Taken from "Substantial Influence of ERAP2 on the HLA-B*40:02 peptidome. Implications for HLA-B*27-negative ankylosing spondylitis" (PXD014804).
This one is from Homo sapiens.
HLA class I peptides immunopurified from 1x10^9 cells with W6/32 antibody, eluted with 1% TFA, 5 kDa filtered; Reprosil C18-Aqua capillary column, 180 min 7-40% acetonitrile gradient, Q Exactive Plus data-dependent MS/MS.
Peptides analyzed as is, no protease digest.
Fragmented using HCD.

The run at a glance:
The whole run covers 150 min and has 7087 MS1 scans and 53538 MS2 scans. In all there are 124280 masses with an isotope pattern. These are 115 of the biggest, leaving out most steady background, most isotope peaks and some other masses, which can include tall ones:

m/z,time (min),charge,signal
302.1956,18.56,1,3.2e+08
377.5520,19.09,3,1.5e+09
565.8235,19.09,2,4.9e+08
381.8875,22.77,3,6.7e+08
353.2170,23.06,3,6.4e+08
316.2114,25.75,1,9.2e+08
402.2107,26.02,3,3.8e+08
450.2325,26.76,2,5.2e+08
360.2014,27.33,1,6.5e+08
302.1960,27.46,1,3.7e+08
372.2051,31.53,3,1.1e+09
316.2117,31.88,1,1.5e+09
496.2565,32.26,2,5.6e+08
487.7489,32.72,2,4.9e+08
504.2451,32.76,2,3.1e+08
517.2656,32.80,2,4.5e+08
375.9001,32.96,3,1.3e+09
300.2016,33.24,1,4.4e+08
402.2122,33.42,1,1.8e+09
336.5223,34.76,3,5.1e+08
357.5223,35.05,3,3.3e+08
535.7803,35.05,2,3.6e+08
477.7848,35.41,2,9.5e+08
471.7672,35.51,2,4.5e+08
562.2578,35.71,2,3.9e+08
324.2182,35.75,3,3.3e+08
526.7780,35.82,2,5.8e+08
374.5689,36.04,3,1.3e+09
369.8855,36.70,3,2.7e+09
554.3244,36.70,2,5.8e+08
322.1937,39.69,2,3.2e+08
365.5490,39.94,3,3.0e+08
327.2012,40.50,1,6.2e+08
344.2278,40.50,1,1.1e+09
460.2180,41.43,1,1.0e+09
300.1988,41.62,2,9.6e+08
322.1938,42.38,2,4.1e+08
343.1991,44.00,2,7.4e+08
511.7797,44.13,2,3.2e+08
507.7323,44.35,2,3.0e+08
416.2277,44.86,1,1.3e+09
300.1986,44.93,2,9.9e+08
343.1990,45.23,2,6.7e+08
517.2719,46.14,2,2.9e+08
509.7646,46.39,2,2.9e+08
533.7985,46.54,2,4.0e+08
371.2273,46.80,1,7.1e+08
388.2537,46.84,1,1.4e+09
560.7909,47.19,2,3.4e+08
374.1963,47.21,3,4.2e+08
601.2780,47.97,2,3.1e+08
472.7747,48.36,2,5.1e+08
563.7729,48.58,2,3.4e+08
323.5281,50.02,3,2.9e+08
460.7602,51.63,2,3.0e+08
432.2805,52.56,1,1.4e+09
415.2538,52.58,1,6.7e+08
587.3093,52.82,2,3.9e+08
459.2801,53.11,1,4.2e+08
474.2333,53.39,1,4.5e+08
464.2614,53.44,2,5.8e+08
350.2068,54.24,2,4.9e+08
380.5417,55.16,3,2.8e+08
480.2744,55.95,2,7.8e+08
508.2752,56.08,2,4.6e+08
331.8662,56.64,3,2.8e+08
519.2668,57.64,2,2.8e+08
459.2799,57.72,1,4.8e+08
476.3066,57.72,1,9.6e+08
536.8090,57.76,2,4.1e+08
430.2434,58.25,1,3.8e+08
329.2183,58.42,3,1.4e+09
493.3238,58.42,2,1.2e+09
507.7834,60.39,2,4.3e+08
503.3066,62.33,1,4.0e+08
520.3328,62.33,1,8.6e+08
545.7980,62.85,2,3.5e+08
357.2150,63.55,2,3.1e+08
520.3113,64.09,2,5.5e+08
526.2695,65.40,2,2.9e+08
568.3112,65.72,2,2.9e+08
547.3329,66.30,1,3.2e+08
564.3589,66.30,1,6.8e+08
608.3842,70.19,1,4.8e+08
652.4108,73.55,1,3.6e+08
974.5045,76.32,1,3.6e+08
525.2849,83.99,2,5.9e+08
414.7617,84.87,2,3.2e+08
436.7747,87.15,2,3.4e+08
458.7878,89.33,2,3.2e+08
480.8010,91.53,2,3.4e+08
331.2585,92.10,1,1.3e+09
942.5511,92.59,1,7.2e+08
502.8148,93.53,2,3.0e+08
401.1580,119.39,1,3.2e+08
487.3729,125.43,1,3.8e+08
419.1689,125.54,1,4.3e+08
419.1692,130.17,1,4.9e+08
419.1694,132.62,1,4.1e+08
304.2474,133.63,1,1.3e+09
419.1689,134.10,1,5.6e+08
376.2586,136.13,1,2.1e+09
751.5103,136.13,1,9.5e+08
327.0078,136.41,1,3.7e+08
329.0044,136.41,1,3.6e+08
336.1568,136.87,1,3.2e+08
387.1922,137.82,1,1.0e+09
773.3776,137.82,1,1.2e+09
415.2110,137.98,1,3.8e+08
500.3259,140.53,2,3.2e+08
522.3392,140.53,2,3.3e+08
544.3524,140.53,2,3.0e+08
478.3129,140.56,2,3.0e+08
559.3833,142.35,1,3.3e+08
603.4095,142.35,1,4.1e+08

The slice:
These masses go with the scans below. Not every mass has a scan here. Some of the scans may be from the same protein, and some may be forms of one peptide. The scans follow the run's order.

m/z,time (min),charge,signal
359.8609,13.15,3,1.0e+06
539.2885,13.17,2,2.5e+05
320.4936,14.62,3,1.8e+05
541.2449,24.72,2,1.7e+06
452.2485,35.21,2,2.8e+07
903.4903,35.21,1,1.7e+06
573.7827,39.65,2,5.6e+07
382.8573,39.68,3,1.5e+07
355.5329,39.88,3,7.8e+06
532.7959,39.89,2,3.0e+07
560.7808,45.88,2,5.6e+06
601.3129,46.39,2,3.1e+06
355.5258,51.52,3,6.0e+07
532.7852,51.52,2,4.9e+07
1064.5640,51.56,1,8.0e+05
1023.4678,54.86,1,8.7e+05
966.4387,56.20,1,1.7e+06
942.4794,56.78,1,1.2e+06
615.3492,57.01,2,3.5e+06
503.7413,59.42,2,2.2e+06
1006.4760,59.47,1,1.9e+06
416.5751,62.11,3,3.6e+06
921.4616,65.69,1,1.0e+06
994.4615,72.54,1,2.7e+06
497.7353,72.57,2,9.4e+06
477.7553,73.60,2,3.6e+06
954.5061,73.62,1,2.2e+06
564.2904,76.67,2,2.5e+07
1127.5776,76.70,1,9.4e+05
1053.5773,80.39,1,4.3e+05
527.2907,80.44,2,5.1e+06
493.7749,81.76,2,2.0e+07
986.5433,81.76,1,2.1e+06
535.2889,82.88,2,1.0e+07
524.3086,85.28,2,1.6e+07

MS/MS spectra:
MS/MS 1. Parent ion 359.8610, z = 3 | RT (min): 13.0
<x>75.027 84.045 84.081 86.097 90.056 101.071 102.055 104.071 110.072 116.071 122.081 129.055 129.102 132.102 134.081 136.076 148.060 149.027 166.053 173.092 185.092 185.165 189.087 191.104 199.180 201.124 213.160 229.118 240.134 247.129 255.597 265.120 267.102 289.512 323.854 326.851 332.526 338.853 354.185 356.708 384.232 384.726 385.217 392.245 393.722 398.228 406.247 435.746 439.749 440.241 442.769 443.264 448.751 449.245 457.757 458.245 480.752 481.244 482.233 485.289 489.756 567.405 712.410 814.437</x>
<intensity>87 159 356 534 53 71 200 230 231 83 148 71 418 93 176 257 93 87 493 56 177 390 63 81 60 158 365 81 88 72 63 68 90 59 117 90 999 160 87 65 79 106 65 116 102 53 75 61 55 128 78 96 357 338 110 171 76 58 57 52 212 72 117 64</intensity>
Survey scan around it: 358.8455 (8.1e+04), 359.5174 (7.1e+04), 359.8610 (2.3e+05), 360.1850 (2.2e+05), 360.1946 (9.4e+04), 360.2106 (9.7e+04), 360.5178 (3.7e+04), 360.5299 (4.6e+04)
Best candidate: VERAKQVTM[Oxidation] - 0.99
Protein: Transducin-like enhancer protein 1 (TLE1, Q04724) (or a close relative)
Fragment assignments: immonium E-H2O at 84.045 | immonium K-NH3 at 84.081 | immonium Q at 101.071 | immonium E at 102.055 | y1+ at 166.053 | a2+ at 201.124 | b2+ at 229.118 | y2+ at 267.102 | prec-NH3+++ at 354.185 | b6++ at 356.708 | b3+ at 385.217 | b7++ at 406.247 | y8-CH4SO++ at 457.757 | y8-H2O++ at 480.752 | y8-NH3++ at 481.244 | y8++ at 489.756 | b6+ at 712.410

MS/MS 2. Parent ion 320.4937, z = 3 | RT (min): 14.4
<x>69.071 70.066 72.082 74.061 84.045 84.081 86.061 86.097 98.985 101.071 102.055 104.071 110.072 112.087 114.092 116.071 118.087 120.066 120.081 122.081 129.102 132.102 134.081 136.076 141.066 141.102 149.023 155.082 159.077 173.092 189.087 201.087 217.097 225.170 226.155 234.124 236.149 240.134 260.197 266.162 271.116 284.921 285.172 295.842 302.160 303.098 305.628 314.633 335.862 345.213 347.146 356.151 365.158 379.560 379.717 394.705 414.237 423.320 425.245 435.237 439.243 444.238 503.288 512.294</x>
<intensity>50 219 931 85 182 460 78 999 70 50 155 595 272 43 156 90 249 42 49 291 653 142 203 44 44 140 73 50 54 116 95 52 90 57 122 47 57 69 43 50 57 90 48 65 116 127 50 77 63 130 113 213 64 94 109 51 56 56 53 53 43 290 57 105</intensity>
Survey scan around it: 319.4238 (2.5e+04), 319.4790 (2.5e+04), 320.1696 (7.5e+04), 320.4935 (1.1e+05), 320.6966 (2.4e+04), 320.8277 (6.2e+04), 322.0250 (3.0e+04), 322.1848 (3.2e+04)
Best candidate: HEHHSTIV - 0.65
Protein: Dual specificity protein kinase CLK2 (CLK2, P49760), if the peptide is right
Fragment assignments: immonium V at 72.082 | immonium T at 74.061 | immonium E-H2O at 84.045 | immonium L/I at 86.097 | immonium E at 102.055 | immonium H at 110.072 | y1+ at 118.087 | b4++ at 271.116 | b5-H2O++ at 305.628 | b5++ at 314.633 | b6-H2O++ at 356.151 | b6++ at 365.158

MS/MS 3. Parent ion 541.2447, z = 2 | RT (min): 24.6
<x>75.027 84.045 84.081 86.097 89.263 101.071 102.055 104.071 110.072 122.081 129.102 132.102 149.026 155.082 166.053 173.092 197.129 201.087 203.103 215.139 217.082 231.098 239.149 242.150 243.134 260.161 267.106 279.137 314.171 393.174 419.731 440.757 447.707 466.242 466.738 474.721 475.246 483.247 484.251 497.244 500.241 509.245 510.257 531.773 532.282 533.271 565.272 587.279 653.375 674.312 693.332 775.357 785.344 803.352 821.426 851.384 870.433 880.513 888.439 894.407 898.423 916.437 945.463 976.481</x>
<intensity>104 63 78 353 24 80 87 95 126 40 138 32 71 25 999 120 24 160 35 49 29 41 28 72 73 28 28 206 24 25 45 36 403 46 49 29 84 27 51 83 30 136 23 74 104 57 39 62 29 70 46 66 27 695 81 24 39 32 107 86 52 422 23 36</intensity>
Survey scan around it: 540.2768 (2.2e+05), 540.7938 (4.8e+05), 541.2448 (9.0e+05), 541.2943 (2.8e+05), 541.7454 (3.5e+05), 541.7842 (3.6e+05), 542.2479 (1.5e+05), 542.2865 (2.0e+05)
Best candidate: TEREASEIM[Oxidation] - 0.99
Protein: MAP kinase-activated protein kinase 2 (MAPKAPK2, P49137)
Fragment assignments: immonium E-H2O at 84.045 | immonium L/I at 86.097 | immonium E at 102.055 | y1+ at 166.053 | a2+ at 203.103 | y2-CH4SO+ at 215.139 | internal-SE at 217.082 | b2+ at 231.098 | internal-EI at 243.134 | y2+ at 279.137 | b7-H2O++ at 393.174 | prec-CH4SO++ at 509.245 | b5+ at 587.279 | b6+ at 674.312 | a7+ at 775.357 | b7-H2O+ at 785.344 | b7+ at 803.352 | a8+ at 888.439 | b8-H2O+ at 898.423 | b8+ at 916.437
Further peaks fit a co-eluting peptide: AELNHQKQL, charge 2, m/z 540.79; its peaks: y1+ at 132.102 | b2+ at 201.087 | y2+ at 260.161 | b3+ at 314.171 | b5+ at 565.272 | y5+ at 653.375 | b6+ at 693.332 | b7+ at 821.426

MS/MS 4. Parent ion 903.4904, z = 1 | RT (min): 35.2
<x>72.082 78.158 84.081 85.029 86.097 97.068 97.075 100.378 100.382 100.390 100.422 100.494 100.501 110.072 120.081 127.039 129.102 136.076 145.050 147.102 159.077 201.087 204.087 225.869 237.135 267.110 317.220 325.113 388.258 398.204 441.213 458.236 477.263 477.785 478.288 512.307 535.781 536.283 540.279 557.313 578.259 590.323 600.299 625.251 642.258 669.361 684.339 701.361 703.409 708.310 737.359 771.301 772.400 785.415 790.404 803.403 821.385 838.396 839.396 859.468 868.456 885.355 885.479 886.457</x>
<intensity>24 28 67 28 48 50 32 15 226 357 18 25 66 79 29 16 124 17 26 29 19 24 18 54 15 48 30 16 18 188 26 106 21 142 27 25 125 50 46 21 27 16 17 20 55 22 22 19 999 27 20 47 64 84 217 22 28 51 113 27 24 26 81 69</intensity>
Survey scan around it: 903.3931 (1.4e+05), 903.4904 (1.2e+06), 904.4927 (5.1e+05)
Best candidate: AETRVGSAL - 0.98
Protein: EH domain-binding protein 1-like protein 1 (EHBP1L1, Q8N3D4)
Fragment assignments: immonium V at 72.082 | immonium L/I at 86.097 | b2+ at 201.087 | b4-NH3+ at 441.213 | b4+ at 458.236 | b5-NH3+ at 540.279 | b5+ at 557.313 | b7-NH3+ at 684.339 | b7+ at 701.361 | y7+ at 703.409 | b8+ at 772.400 | prec-H2O+ at 885.479 | prec-NH3+ at 886.457

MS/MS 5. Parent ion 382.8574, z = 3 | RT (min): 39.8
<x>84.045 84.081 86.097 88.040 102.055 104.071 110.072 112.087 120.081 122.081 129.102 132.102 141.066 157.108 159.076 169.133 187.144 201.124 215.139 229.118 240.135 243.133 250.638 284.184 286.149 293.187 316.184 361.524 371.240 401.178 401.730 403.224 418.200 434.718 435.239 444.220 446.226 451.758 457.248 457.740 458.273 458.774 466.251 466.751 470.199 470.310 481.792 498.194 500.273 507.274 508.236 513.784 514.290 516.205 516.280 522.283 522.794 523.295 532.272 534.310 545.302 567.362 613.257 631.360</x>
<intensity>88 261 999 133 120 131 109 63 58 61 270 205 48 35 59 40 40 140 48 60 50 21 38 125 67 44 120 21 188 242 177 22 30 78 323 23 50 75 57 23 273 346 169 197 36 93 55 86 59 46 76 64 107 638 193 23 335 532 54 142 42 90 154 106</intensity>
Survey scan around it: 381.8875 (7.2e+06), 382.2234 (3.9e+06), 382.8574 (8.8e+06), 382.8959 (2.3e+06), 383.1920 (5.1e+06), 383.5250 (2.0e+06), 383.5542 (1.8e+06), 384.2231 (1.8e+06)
Best candidate: REDDPVRM[Oxidation]L - 0.99
Protein: Inhibitor of Bruton tyrosine kinase (IBTK, Q9P2D0)
Fragment assignments: immonium E-H2O at 84.045 | immonium L/I at 86.097 | immonium D at 88.040 | immonium E at 102.055 | immonium R-NH3 at 112.087 | y1+ at 132.102 | y2-CH4SO+ at 215.139 | y5-CH4SO++ at 284.184 | b2+ at 286.149 | y5++ at 316.184 | prec-CH4SO+++ at 361.524 | y3-CH4SO+ at 371.240 | b3+ at 401.178 | b7++ at 434.718 | y3+ at 435.239 | y4-CH4SO+ at 470.310 | b4-H2O+ at 498.194 | b8++ at 508.236 | b4+ at 516.205 | y4+ at 534.310 | y5-CH4SO+ at 567.362 | b5+ at 613.257 | y5+ at 631.360

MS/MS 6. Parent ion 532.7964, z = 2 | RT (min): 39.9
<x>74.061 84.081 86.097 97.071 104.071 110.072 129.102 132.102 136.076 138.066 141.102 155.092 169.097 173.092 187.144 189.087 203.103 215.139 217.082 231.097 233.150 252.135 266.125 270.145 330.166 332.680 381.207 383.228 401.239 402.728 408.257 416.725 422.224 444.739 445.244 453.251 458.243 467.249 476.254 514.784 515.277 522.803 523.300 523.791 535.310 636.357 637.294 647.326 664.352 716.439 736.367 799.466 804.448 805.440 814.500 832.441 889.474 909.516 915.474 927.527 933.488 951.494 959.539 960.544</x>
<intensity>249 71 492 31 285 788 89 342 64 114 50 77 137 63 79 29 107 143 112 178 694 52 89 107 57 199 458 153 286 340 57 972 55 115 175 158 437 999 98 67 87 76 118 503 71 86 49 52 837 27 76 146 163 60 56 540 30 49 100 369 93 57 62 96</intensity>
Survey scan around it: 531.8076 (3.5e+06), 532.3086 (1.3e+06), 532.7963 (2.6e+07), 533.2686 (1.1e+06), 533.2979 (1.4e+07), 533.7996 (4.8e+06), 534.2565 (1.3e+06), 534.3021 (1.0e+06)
Best candidate: HQRLEPATL - 0.99
Protein: Vesicle-trafficking protein SEC22a (SEC22A, Q96IW7)
Fragment assignments: immonium T at 74.061 | immonium L/I at 86.097 | immonium H at 110.072 | y1+ at 132.102 | internal-PA-CO at 141.102 | internal-PA at 169.097 | internal-AT at 173.092 | y2-H2O+ at 215.139 | y2+ at 233.150 | internal-PAT-H2O at 252.135 | b2+ at 266.125 | internal-PAT at 270.145 | b5++ at 332.680 | b6++ at 381.207 | y4-H2O+ at 383.228 | y4+ at 401.239 | b7++ at 416.725 | b3+ at 422.224 | b8-H2O++ at 458.243 | b8++ at 467.249 | prec-H2O++ at 523.791 | b4+ at 535.310 | a5+ at 636.357 | b5-NH3+ at 647.326 | b5+ at 664.352 | y7+ at 799.466 | a7+ at 804.448 | b7+ at 832.441 | y8-H2O+ at 909.516 | b8-H2O+ at 915.474 | y8+ at 927.527 | b8+ at 933.488

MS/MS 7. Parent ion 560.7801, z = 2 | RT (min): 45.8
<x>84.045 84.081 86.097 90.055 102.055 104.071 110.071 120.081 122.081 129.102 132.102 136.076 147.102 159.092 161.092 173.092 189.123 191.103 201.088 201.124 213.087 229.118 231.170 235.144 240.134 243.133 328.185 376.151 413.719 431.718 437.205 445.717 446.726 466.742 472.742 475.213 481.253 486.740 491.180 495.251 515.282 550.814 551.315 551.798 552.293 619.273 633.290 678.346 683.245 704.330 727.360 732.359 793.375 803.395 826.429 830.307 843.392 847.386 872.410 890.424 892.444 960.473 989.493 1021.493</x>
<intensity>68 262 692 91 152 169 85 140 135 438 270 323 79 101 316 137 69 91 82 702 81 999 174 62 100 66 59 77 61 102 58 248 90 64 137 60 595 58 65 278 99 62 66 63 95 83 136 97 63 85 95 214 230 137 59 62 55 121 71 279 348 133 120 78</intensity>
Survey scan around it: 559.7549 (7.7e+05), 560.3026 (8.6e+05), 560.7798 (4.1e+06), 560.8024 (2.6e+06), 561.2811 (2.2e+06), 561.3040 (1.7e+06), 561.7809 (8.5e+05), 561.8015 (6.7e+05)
Best candidate: VEVDM[Oxidation]EKIAA - 0.99
Protein: SWI/SNF-related matrix-associated actin-dependent regulator of chromatin subfamily E member 1 (SMARCE1, Q969G3)
Fragment assignments: immonium E-H2O at 84.045 | immonium K-NH3 at 84.081 | immonium L/I at 86.097 | y1+ at 90.055 | immonium E at 102.055 | y2+ at 161.092 | a2+ at 201.124 | b2+ at 229.118 | b3+ at 328.185 | y8++ at 446.726 | internal-EVDM[Oxidation] at 491.180 | y6+ at 678.346 | y7+ at 793.375 | b7+ at 847.386 | y8+ at 892.444 | b8+ at 960.473 | y9+ at 1021.493
Further peaks fit a co-eluting peptide: KEKEPDYVL, charge 2, m/z 560.80; its peaks: y1+ at 132.102 | y2+ at 231.170 | b4+ at 515.282 | b6+ at 727.360 | b7+ at 890.424 | b8+ at 989.493

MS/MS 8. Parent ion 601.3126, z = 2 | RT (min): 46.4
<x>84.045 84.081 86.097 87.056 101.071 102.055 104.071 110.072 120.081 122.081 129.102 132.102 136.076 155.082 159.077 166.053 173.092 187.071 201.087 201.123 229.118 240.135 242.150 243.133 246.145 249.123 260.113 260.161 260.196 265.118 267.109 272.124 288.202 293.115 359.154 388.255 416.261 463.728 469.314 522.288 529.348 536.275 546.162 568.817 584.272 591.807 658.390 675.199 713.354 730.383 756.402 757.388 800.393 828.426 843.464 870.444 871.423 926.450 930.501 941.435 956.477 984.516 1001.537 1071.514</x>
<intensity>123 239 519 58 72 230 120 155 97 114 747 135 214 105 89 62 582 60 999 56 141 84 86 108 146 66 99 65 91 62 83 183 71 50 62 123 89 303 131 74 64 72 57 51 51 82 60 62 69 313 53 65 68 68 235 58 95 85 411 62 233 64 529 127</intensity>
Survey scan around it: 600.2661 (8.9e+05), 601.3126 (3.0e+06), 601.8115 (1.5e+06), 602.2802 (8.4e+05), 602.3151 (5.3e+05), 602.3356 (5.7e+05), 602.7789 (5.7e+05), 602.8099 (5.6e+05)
Best candidate: AEASLERAQNL - 0.99
Protein: SUMO-activating enzyme subunit 1 (SAE1, Q9UBE0)
Fragment assignments: immonium E-H2O at 84.045 | immonium L/I at 86.097 | immonium N at 87.056 | immonium Q at 101.071 | immonium E at 102.055 | y1+ at 132.102 | internal-AS at 159.077 | a2+ at 173.092 | b2+ at 201.087 | internal-SL at 201.123 | y2-NH3+ at 229.118 | internal-LE at 243.133 | y2+ at 246.145 | b3+ at 272.124 | b4+ at 359.154 | y6-NH3+ at 713.354 | y6+ at 730.383 | b7+ at 757.388 | b8+ at 828.426 | y7+ at 843.464 | y8+ at 930.501 | b9+ at 956.477 | y9-NH3+ at 984.516 | y9+ at 1001.537

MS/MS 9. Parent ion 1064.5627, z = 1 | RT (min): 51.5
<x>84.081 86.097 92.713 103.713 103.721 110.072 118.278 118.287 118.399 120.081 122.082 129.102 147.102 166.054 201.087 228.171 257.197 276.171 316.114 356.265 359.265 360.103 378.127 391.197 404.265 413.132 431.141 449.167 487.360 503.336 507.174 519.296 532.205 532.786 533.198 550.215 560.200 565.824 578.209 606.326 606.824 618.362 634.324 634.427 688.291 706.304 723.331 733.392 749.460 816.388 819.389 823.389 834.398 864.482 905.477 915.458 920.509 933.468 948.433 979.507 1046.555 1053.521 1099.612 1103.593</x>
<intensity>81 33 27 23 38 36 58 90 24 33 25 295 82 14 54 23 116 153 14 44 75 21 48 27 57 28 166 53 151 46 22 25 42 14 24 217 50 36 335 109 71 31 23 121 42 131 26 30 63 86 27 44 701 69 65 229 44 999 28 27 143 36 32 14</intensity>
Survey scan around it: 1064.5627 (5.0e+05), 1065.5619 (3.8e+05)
Best candidate: AEDDFKKVL - 0.99
Protein: DnaJ homolog subfamily C member 3 (DNAJC3, Q13217)
Fragment assignments: immonium K-NH3 at 84.081 | immonium L/I at 86.097 | immonium F at 120.081 | b2+ at 201.087 | internal-KV at 228.171 | internal-KK at 257.197 | internal-FK at 276.171 | b3+ at 316.114 | internal-KKV at 356.265 | y3+ at 359.265 | internal-EDD at 360.103 | internal-DDF at 378.127 | internal-DFK at 391.197 | internal-FKK at 404.265 | b4-H2O+ at 413.132 | b4+ at 431.141 | y4+ at 487.360 | internal-FKKV at 503.336 | internal-EDDF at 507.174 | internal-DFKK at 519.296 | a5+ at 550.215 | b5-H2O+ at 560.200 | b5+ at 578.209 | y5+ at 634.427 | b6-H2O+ at 688.291 | b6+ at 706.304 | y6+ at 749.460 | b7-H2O+ at 816.388 | b7+ at 834.398 | y7+ at 864.482 | a8+ at 905.477 | b8-H2O+ at 915.458 | b8+ at 933.468 | prec-H2O+ at 1046.555

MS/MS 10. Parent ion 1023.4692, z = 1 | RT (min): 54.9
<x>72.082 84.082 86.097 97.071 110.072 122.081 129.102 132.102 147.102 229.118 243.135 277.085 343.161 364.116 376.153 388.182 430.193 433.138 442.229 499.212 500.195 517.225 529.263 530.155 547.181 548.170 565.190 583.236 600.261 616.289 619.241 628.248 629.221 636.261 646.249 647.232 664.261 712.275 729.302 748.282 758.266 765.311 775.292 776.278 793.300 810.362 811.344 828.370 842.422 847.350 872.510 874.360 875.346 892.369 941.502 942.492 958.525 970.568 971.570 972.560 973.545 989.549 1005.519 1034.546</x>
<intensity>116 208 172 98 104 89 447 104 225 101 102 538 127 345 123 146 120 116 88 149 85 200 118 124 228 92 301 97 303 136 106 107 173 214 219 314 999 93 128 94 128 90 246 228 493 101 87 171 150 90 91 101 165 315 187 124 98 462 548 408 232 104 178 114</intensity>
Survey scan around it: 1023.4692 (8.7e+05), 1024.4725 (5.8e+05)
Best candidate: M[Oxidation]ESSNVEVL - 0.99
Protein: Transducin-like enhancer protein 1 (TLE1, Q04724) (or a close relative)
Fragment assignments: immonium V at 72.082 | immonium L/I at 86.097 | y1+ at 132.102 | internal-VE at 229.118 | b2+ at 277.085 | internal-NVE at 343.161 | b3+ at 364.116 | internal-SSNV at 388.182 | internal-SNVE at 430.193 | b4-H2O+ at 433.138 | internal-NVEV at 442.229 | b5-H2O+ at 547.181 | b5-NH3+ at 548.170 | b5+ at 565.190 | b6-CH4SO+ at 600.261 | a6+ at 636.261 | b6-H2O+ at 646.249 | b6-NH3+ at 647.232 | b6+ at 664.261 | b7-CH4SO+ at 729.302 | a7+ at 765.311 | b7-H2O+ at 775.292 | b7-NH3+ at 776.278 | b7+ at 793.300 | b8-CH4SO+ at 828.370 | b8-H2O+ at 874.360 | b8-NH3+ at 875.346 | b8+ at 892.369

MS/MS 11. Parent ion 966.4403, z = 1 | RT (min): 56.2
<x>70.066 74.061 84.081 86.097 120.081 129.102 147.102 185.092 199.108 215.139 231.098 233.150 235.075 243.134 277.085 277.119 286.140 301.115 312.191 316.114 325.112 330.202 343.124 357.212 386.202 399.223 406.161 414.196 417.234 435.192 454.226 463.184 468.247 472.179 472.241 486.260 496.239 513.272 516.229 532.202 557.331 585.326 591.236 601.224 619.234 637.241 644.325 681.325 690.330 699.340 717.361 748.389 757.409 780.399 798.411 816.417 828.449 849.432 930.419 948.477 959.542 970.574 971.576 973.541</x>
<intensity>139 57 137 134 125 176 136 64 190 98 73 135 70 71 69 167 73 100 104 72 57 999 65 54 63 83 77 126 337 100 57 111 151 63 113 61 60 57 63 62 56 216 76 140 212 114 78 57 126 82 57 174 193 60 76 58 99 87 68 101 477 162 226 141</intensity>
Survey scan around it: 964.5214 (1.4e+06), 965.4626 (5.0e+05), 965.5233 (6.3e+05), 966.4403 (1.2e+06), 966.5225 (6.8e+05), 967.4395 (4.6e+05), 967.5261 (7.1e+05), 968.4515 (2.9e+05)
Best candidate: FEEGSSPTL - 0.99
Protein: Zinc finger and BTB domain-containing protein 21 (ZBTB21, Q9ULJ3)
Fragment assignments: immonium P at 70.066 | immonium T at 74.061 | immonium L/I at 86.097 | immonium F at 120.081 | y2-H2O+ at 215.139 | y2+ at 233.150 | b2+ at 277.119 | internal-SPT at 286.140 | y3-H2O+ at 312.191 | internal-EEG at 316.114 | y3+ at 330.202 | y4-H2O+ at 399.223 | b3+ at 406.161 | y4+ at 417.234 | b4+ at 463.184 | y5-H2O+ at 486.260 | b5-H2O+ at 532.202 | b6-H2O+ at 619.234 | b6+ at 637.241 | y7+ at 690.330
Further peaks fit a co-eluting peptide: KEVDIYTV, charge 1, m/z 966.51; its peaks: b3+ at 357.212 | b4+ at 472.241 | b5+ at 585.326 | b6+ at 748.389 | b7+ at 849.432

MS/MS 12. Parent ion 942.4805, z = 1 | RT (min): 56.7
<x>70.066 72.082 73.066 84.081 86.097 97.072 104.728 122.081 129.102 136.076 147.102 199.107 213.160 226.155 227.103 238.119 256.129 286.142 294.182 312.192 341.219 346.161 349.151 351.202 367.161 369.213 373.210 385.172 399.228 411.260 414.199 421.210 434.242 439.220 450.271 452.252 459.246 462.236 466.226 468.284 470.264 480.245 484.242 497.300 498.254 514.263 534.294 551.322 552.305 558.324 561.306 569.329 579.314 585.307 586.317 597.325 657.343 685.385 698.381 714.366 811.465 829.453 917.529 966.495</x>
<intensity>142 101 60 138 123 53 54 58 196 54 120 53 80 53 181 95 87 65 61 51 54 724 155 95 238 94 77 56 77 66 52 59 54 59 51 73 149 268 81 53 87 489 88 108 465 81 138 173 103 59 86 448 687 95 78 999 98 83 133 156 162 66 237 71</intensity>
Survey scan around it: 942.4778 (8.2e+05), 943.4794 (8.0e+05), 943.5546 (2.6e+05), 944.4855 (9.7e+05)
Best candidate: VEGPTLPET - 0.99
Protein: NFATC2-interacting protein (NFATC2IP, Q8NCF5)
Fragment assignments: immonium P at 70.066 | immonium V at 72.082 | immonium L/I at 86.097 | internal-GPT-H2O at 238.119 | internal-GPT at 256.129 | b3+ at 286.142 | internal-PTL-H2O at 294.182 | internal-PTL at 312.192 | y3+ at 346.161 | internal-GPTL at 369.213 | internal-EGPT at 385.172 | y4+ at 459.246 | b5-H2O+ at 466.226 | b5+ at 484.242 | a6+ at 569.329 | b6-H2O+ at 579.314 | b6+ at 597.325 | y6+ at 657.343 | y7+ at 714.366

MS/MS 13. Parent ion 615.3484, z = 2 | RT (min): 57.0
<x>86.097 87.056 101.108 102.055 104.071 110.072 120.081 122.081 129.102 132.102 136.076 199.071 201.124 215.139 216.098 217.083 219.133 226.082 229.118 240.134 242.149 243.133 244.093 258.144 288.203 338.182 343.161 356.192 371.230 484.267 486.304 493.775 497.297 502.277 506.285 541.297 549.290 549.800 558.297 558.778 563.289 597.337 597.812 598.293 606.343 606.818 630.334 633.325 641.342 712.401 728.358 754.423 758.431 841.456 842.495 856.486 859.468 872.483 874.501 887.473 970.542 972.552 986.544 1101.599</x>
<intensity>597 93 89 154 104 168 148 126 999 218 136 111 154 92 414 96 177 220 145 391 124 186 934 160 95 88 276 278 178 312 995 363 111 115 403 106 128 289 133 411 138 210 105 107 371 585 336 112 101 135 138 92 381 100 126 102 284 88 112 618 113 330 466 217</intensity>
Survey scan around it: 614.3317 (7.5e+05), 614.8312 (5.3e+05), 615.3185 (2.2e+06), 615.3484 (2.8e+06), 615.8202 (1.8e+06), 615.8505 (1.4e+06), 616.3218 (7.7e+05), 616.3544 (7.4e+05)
Best candidate: KEIFDKIHSL - 0.99
Protein: mRNA export factor GLE1 (GLE1, Q53GS7)
Fragment assignments: immonium L/I at 86.097 | a1+ at 101.108 | immonium E at 102.055 | immonium H at 110.072 | immonium F at 120.081 | y1+ at 132.102 | y2-H2O+ at 201.124 | y2+ at 219.133 | b2-H2O+ at 240.134 | b2+ at 258.144 | y3-H2O+ at 338.182 | y3+ at 356.192 | b3+ at 371.230 | b8++ at 506.285 | b9++ at 549.800 | prec-H2O++ at 606.343 | b5+ at 633.325 | y6+ at 712.401 | y7-H2O+ at 841.456 | b7-H2O+ at 856.486 | y7+ at 859.468 | b7+ at 874.501 | y8+ at 972.552 | y9+ at 1101.599

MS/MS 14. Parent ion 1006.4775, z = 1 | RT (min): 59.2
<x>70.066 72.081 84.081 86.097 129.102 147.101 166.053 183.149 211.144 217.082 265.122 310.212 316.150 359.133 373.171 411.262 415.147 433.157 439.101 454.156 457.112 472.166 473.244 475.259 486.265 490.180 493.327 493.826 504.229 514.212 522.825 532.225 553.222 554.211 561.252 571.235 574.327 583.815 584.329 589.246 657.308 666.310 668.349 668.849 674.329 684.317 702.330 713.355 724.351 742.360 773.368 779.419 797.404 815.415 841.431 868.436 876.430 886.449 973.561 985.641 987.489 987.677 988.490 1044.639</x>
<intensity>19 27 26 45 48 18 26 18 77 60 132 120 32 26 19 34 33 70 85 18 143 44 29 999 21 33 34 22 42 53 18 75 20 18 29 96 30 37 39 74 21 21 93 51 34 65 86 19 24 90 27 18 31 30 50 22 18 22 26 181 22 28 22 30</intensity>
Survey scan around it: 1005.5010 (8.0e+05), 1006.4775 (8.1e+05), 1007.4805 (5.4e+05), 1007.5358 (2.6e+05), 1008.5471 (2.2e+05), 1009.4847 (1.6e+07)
Best candidate: SETDVPLVM[Oxidation] - 0.99
Protein: Centrosomal protein of 295 kDa (CEP295, Q9C0D2)
Fragment assignments: immonium P at 70.066 | immonium V at 72.081 | immonium L/I at 86.097 | y1+ at 166.053 | internal-PL-CO at 183.149 | internal-PL at 211.144 | b2+ at 217.082 | y2+ at 265.122 | internal-VPL at 310.212 | internal-TDV at 316.150 | y4-CH4SO+ at 411.262 | b4-H2O+ at 415.147 | b4+ at 433.157 | y4+ at 475.259 | a5+ at 504.229 | b5-H2O+ at 514.212 | b5+ at 532.225 | y5+ at 574.327 | b7-H2O+ at 724.351 | b7+ at 742.360 | b8+ at 841.431

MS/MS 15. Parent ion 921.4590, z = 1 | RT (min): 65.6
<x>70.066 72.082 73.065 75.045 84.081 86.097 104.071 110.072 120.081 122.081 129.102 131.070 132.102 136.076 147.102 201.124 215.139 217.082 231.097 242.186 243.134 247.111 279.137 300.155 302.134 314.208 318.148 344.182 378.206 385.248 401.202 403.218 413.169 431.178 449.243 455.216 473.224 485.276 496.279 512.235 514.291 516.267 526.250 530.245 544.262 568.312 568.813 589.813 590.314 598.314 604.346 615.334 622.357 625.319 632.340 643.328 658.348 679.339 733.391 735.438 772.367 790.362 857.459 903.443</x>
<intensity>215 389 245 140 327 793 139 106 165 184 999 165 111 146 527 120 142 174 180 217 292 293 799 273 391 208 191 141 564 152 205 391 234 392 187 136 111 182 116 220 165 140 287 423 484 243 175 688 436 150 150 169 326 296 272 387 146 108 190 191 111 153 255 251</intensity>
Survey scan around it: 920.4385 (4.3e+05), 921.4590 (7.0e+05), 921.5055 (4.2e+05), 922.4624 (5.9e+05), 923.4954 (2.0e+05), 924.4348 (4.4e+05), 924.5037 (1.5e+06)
Best candidate: IETEAVM[Oxidation]L - 0.99
Protein: Iron-responsive element-binding protein 2 (IREB2, P48200)
Fragment assignments: immonium V at 72.082 | immonium L/I at 86.097 | y1+ at 132.102 | a2+ at 215.139 | b2+ at 243.134 | y2+ at 279.137 | internal-TEA at 302.134 | y3-CH4SO+ at 314.208 | internal-AVM[Oxidation] at 318.148 | b3+ at 344.182 | y3+ at 378.206 | internal-TEAV at 401.202 | internal-ETEA at 431.178 | y4+ at 449.243 | b4-H2O+ at 455.216 | b4+ at 473.224 | y5-CH4SO+ at 514.291 | a5+ at 516.267 | b5-H2O+ at 526.250 | b5+ at 544.262 | a6+ at 615.334 | b6-H2O+ at 625.319 | b6+ at 643.328 | y6+ at 679.339 | b7+ at 790.362 | prec-CH4SO+ at 857.459 | prec-H2O+ at 903.443
Further peaks fit a co-eluting peptide: GEIKGFTGI, charge 1, m/z 921.51; its peaks: b3+ at 300.155 | y6+ at 622.357 | b6+ at 632.340 | b7+ at 733.391 | y7+ at 735.438

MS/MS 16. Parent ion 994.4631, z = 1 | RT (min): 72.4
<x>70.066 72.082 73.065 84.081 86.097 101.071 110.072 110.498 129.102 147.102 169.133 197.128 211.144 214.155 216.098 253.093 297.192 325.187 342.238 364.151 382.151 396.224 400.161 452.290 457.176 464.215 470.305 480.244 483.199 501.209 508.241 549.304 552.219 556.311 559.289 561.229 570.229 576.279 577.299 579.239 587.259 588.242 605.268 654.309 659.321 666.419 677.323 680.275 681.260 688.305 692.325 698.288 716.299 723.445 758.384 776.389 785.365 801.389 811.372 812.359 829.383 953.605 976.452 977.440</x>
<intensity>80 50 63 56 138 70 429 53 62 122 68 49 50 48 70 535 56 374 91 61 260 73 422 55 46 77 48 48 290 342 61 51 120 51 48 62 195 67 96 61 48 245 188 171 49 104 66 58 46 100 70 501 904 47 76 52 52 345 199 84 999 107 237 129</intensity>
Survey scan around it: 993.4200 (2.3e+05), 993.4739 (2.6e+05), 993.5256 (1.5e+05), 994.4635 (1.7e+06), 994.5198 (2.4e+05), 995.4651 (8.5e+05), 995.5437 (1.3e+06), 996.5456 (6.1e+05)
Best candidate: HDFTSQIF - 0.99
Protein: Transducin-like enhancer protein 1 (TLE1, Q04724) (or a close relative)
Fragment assignments: immonium L/I at 86.097 | immonium Q at 101.071 | immonium H at 110.072 | internal-SQ at 216.098 | b2+ at 253.093 | internal-DFT at 364.151 | b3+ at 400.161 | internal-FTSQ at 464.215 | b4-H2O+ at 483.199 | b4+ at 501.209 | b5-H2O+ at 570.229 | y5-H2O+ at 577.299 | b5+ at 588.242 | a6+ at 688.305 | b6-H2O+ at 698.288 | b6+ at 716.299 | a7+ at 801.389 | b7-H2O+ at 811.372 | b7-NH3+ at 812.359 | b7+ at 829.383 | prec-H2O+ at 976.452 | prec-NH3+ at 977.440

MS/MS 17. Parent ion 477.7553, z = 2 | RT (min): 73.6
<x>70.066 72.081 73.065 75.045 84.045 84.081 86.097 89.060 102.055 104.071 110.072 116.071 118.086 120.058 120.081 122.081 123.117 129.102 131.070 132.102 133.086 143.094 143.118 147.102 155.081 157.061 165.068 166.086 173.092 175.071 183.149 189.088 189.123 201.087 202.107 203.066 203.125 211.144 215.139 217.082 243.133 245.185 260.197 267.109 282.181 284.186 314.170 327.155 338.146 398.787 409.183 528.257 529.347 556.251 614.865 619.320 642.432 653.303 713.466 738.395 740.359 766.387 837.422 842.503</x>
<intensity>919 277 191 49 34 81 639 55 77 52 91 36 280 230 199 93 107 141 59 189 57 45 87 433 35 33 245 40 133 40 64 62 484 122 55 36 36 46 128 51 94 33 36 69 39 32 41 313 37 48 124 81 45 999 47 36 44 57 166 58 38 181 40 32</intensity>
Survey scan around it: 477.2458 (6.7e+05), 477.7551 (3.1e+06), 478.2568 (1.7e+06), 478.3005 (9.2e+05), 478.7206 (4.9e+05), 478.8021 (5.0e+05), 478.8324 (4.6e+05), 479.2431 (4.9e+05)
Best candidate: HEAAFPIAV - 0.99
Protein: mRNA export factor GLE1 (GLE1, Q53GS7)
Fragment assignments: immonium P at 70.066 | immonium V at 72.081 | immonium E-H2O at 84.045 | immonium L/I at 86.097 | immonium E at 102.055 | immonium H at 110.072 | y1+ at 118.086 | immonium F at 120.081 | internal-EA-CO at 173.092 | internal-PI-CO at 183.149 | y2+ at 189.123 | internal-EA at 201.087 | internal-PI at 211.144 | b2+ at 267.109 | internal-PIA at 282.181 | b6++ at 327.155 | b3+ at 338.146 | b4+ at 409.183 | a5+ at 528.257 | b5+ at 556.251 | b6+ at 653.303 | a7+ at 738.395 | b7+ at 766.387 | b8+ at 837.422

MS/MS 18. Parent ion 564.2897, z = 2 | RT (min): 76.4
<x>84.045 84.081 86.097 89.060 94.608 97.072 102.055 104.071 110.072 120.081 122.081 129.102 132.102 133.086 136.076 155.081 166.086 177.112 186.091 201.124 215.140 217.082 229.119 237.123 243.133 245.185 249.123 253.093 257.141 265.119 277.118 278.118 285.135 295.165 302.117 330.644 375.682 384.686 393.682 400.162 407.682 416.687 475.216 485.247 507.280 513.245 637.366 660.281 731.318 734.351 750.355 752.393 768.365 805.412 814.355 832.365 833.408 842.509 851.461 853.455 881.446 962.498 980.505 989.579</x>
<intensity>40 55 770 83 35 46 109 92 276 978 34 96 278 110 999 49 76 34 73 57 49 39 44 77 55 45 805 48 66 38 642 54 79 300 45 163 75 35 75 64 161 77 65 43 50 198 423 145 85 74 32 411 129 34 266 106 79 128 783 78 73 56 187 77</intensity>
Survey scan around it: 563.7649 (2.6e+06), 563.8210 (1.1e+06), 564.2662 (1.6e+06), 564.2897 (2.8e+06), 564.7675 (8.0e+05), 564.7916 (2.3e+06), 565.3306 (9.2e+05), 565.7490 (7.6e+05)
Best candidate: FEVDSRVYL - 0.99
Protein: DNA-directed RNA polymerases I, II, and III subunit RPABC3 (POLR2H, P52434)
Fragment assignments: immonium E-H2O at 84.045 | immonium L/I at 86.097 | immonium E at 102.055 | immonium F at 120.081 | y1+ at 132.102 | immonium Y at 136.076 | internal-EV-CO at 201.124 | internal-EV at 229.119 | a2+ at 249.123 | b2+ at 277.118 | y2+ at 295.165 | y5+ at 637.366 | b6+ at 734.351 | y6+ at 752.393 | b7+ at 833.408 | y7+ at 851.461 | y8-H2O+ at 962.498 | y8+ at 980.505

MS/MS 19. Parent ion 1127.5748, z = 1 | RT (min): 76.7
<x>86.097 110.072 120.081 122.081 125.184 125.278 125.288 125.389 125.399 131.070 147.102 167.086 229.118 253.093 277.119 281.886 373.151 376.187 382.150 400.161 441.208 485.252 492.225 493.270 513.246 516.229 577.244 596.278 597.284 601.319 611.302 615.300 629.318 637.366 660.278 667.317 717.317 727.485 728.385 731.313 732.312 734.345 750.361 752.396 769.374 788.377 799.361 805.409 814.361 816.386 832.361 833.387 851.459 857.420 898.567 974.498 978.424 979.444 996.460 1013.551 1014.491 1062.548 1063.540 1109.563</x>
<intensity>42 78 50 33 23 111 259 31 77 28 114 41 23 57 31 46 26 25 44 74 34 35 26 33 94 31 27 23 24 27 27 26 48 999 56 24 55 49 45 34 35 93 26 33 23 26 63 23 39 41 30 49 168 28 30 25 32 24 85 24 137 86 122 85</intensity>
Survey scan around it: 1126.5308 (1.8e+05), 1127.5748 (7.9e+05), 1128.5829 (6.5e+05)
Same neutral mass as scan 18, at another charge and at about the same time. Recurring here: that scan's b2+, b6+, y5+, y6+ and y7+.
Best candidate: FEVDSRVYL - 0.99
Protein: DNA-directed RNA polymerases I, II, and III subunit RPABC3 (POLR2H, P52434)
Fragment assignments: immonium L/I at 86.097 | immonium F at 120.081 | internal-EV at 229.118 | b2+ at 277.119 | b3+ at 376.187 | y5+ at 637.366 | b6-NH3+ at 717.317 | b6+ at 734.345 | y6+ at 752.396 | b7-NH3+ at 816.386 | y7+ at 851.459 | b8-NH3+ at 979.444 | prec-H2O+ at 1109.563

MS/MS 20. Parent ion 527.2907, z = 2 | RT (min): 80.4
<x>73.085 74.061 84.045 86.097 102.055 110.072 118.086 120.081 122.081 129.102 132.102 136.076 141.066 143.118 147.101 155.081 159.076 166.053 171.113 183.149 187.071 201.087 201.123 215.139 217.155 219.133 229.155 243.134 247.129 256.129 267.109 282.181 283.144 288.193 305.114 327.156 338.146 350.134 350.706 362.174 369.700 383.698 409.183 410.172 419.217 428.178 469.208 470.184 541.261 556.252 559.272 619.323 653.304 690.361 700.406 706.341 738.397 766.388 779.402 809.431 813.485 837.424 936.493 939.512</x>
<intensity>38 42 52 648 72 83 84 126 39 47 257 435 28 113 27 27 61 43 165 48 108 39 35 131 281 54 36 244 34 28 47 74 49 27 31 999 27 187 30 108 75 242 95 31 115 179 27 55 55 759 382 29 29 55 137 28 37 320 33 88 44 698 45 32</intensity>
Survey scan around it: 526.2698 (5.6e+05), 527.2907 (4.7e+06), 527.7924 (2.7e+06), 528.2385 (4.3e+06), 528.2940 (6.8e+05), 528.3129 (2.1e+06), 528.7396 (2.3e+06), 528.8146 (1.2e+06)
Against scan 17, this peptide measures about 99.07 Da heavier. Shared peaks include scan 17's b3+, b4+, b5+, b6+, b6++, b7+, b8+ and y1+. Moved by the same mass: that scan's y2+ to 288.193 (y3+ here).
Best candidate: HEAAFPIAVV - 0.99
Protein: mRNA export factor GLE1 (GLE1, Q53GS7)
Fragment assignments: immonium E-H2O at 84.045 | immonium L/I at 86.097 | immonium E at 102.055 | immonium H at 110.072 | y1+ at 118.086 | immonium F at 120.081 | internal-AV-CO at 143.118 | internal-AV at 171.113 | internal-EA at 201.087 | y2+ at 217.155 | b2+ at 267.109 | internal-PIA at 282.181 | y3+ at 288.193 | b6++ at 327.156 | b3+ at 338.146 | b7++ at 383.698 | b4+ at 409.183 | b8++ at 419.217 | b5+ at 556.252 | b6+ at 653.304 | a7+ at 738.397 | b7+ at 766.388 | a8+ at 809.431 | b8+ at 837.424 | b9+ at 936.493

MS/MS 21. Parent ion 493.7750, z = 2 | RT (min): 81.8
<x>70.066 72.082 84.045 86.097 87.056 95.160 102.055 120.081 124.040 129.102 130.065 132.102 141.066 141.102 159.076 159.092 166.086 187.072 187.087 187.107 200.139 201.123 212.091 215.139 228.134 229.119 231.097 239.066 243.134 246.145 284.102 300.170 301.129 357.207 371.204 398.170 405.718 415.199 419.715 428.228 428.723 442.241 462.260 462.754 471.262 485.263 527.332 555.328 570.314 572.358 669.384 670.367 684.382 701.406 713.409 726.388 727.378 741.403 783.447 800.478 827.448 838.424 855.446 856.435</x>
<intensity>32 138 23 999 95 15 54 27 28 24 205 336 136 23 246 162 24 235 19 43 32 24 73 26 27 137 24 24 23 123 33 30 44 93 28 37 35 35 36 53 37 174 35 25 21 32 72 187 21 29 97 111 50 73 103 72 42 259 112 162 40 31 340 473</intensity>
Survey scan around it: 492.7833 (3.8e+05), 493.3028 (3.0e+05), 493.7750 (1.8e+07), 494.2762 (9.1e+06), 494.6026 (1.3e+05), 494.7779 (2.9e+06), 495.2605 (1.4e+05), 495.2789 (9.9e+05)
Best candidate: GEVRIWNL - 0.99
Protein: DDB1- and CUL4-associated factor 13 (DCAF13, Q9NV06)
Fragment assignments: immonium V at 72.082 | immonium E-H2O at 84.045 | immonium L/I at 86.097 | immonium N at 87.056 | immonium E at 102.055 | y1+ at 132.102 | a2+ at 159.076 | immonium W at 159.092 | b2+ at 187.072 | y2-H2O+ at 228.134 | y2-NH3+ at 229.119 | y2+ at 246.145 | internal-IW at 300.170 | internal-WN at 301.129 | b6++ at 371.204 | y3-NH3+ at 415.199 | b7-NH3++ at 419.715 | b7++ at 428.228 | b4+ at 442.241 | prec-NH3++ at 485.263 | a5+ at 527.332 | b5+ at 555.328 | internal-RIWN at 570.314 | y5-NH3+ at 684.382 | y5+ at 701.406 | a6+ at 713.409 | b6+ at 741.403 | y6-NH3+ at 783.447 | y6+ at 800.478 | a7+ at 827.448 | b7-NH3+ at 838.424 | b7+ at 855.446

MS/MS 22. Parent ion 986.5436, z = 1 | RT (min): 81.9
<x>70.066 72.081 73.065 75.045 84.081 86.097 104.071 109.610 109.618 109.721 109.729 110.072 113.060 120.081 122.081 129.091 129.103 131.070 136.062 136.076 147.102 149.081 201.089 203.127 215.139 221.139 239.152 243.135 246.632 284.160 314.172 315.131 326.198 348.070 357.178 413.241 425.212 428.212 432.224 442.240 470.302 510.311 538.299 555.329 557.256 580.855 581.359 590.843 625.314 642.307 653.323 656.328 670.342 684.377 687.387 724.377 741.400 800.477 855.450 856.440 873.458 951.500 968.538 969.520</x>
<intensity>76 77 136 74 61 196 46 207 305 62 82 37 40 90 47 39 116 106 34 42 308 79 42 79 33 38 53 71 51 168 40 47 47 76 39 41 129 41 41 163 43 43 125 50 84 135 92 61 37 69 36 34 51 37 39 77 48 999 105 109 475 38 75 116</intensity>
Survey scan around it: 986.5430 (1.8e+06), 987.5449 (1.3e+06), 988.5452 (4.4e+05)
Same neutral mass as scan 21, at another charge and at about the same time. Recurring here: scan 21's b4+, b5+, b6+, b7+ and y6+.
Best candidate: GEVRIWNL - 0.99
Protein: DDB1- and CUL4-associated factor 13 (DCAF13, Q9NV06)
Fragment assignments: immonium V at 72.081 | immonium L/I at 86.097 | b4-NH3+ at 425.212 | y3+ at 432.224 | b4+ at 442.240 | b5-NH3+ at 538.299 | b5+ at 555.329 | y5-NH3+ at 684.377 | b6-NH3+ at 724.377 | b6+ at 741.400 | y6+ at 800.477 | b7+ at 855.450 | prec-H2O+ at 968.538 | prec-NH3+ at 969.520

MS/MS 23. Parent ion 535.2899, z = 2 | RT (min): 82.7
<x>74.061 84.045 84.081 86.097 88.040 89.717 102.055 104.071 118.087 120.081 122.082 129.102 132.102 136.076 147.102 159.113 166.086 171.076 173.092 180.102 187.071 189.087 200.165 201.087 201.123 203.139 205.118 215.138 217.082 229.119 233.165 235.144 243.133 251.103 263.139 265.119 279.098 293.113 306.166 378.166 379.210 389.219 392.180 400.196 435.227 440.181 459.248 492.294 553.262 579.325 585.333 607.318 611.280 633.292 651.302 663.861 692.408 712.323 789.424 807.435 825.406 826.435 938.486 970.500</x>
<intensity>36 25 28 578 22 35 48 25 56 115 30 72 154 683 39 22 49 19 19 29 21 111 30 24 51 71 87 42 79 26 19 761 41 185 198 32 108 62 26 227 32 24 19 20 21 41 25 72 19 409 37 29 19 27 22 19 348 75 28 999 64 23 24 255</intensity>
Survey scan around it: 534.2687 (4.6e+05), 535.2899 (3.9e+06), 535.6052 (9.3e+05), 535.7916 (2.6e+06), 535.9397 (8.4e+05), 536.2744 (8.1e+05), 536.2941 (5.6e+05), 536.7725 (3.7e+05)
Best candidate: VYDLSIRGF - 0.99
Protein: Translin (TSN, Q15631)
Fragment assignments: immonium L/I at 86.097 | immonium D at 88.040 | immonium F at 120.081 | immonium Y at 136.076 | y1+ at 166.086 | internal-LS at 201.123 | internal-DL at 229.119 | a2+ at 235.144 | internal-YD-CO at 251.103 | b2+ at 263.139 | internal-YD at 279.098 | b3+ at 378.166 | y3+ at 379.210 | internal-YDL at 392.180 | y4+ at 492.294 | y5+ at 579.325 | y6+ at 692.408 | y7-H2O+ at 789.424 | y7+ at 807.435 | y8+ at 970.500

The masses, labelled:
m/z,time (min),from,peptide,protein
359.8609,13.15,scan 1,VERAKQVTM[Oxidation],TLE1 (or a close relative)
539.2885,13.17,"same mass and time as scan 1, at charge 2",VERAKQVTM[Oxidation],TLE1 (or a close relative)
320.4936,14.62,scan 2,HEHHSTIV (uncertain),"CLK2, if the peptide is right"
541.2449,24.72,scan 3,TEREASEIM[Oxidation],MAPKAPK2
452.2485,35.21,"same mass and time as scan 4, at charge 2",AETRVGSAL,EHBP1L1
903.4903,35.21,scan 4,AETRVGSAL,EHBP1L1
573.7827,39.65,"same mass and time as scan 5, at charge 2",REDDPVRM[Oxidation]L,IBTK
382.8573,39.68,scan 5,REDDPVRM[Oxidation]L,IBTK
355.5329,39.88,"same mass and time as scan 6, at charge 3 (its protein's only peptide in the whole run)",HQRLEPATL,SEC22A (rests on one peptide)
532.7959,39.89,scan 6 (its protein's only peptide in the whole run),HQRLEPATL,SEC22A (rests on one peptide)
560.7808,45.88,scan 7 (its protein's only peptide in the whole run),VEVDM[Oxidation]EKIAA,SMARCE1 (rests on one peptide)
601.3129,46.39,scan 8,AEASLERAQNL,SAE1
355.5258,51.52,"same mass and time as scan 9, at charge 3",AEDDFKKVL,DNAJC3
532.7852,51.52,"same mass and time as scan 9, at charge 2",AEDDFKKVL,DNAJC3
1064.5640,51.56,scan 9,AEDDFKKVL,DNAJC3
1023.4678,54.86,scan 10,M[Oxidation]ESSNVEVL,TLE1 (or a close relative)
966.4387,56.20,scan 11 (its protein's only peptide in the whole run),FEEGSSPTL,ZBTB21 (rests on one peptide)
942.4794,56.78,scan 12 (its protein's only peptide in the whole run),VEGPTLPET,NFATC2IP (rests on one peptide)
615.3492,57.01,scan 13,KEIFDKIHSL,GLE1
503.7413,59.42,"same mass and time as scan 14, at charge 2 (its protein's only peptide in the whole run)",SETDVPLVM[Oxidation],CEP295 (rests on one peptide)
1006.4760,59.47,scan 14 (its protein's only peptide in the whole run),SETDVPLVM[Oxidation],CEP295 (rests on one peptide)
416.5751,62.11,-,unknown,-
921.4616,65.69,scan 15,IETEAVM[Oxidation]L,IREB2
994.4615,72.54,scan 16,HDFTSQIF,TLE1 (or a close relative)
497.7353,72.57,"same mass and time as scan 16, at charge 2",HDFTSQIF,TLE1 (or a close relative)
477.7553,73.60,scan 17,HEAAFPIAV,GLE1
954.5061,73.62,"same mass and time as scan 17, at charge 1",HEAAFPIAV,GLE1
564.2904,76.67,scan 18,FEVDSRVYL,POLR2H
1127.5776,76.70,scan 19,FEVDSRVYL,POLR2H
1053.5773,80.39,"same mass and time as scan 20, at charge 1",HEAAFPIAVV,GLE1
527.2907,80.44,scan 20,HEAAFPIAVV,GLE1
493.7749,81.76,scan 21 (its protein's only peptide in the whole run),GEVRIWNL,DCAF13 (rests on one peptide)
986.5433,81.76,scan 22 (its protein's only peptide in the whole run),GEVRIWNL,DCAF13 (rests on one peptide)
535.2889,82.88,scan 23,VYDLSIRGF,TSN
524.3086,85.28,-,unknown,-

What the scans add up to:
- Scans 1, 10 and 16: 3 peptides of Transducin-like enhancer protein 1 (TLE1, Q04724). These scans cover residues 108-116, 654-661 and 676-684 of its 770 residues. Each could also come from a close relative.
- Scans 13, 17 and 20: 3 peptides of mRNA export factor GLE1 (GLE1, Q53GS7). These scans cover residues 442-451 and 496-505 of its 698 residues.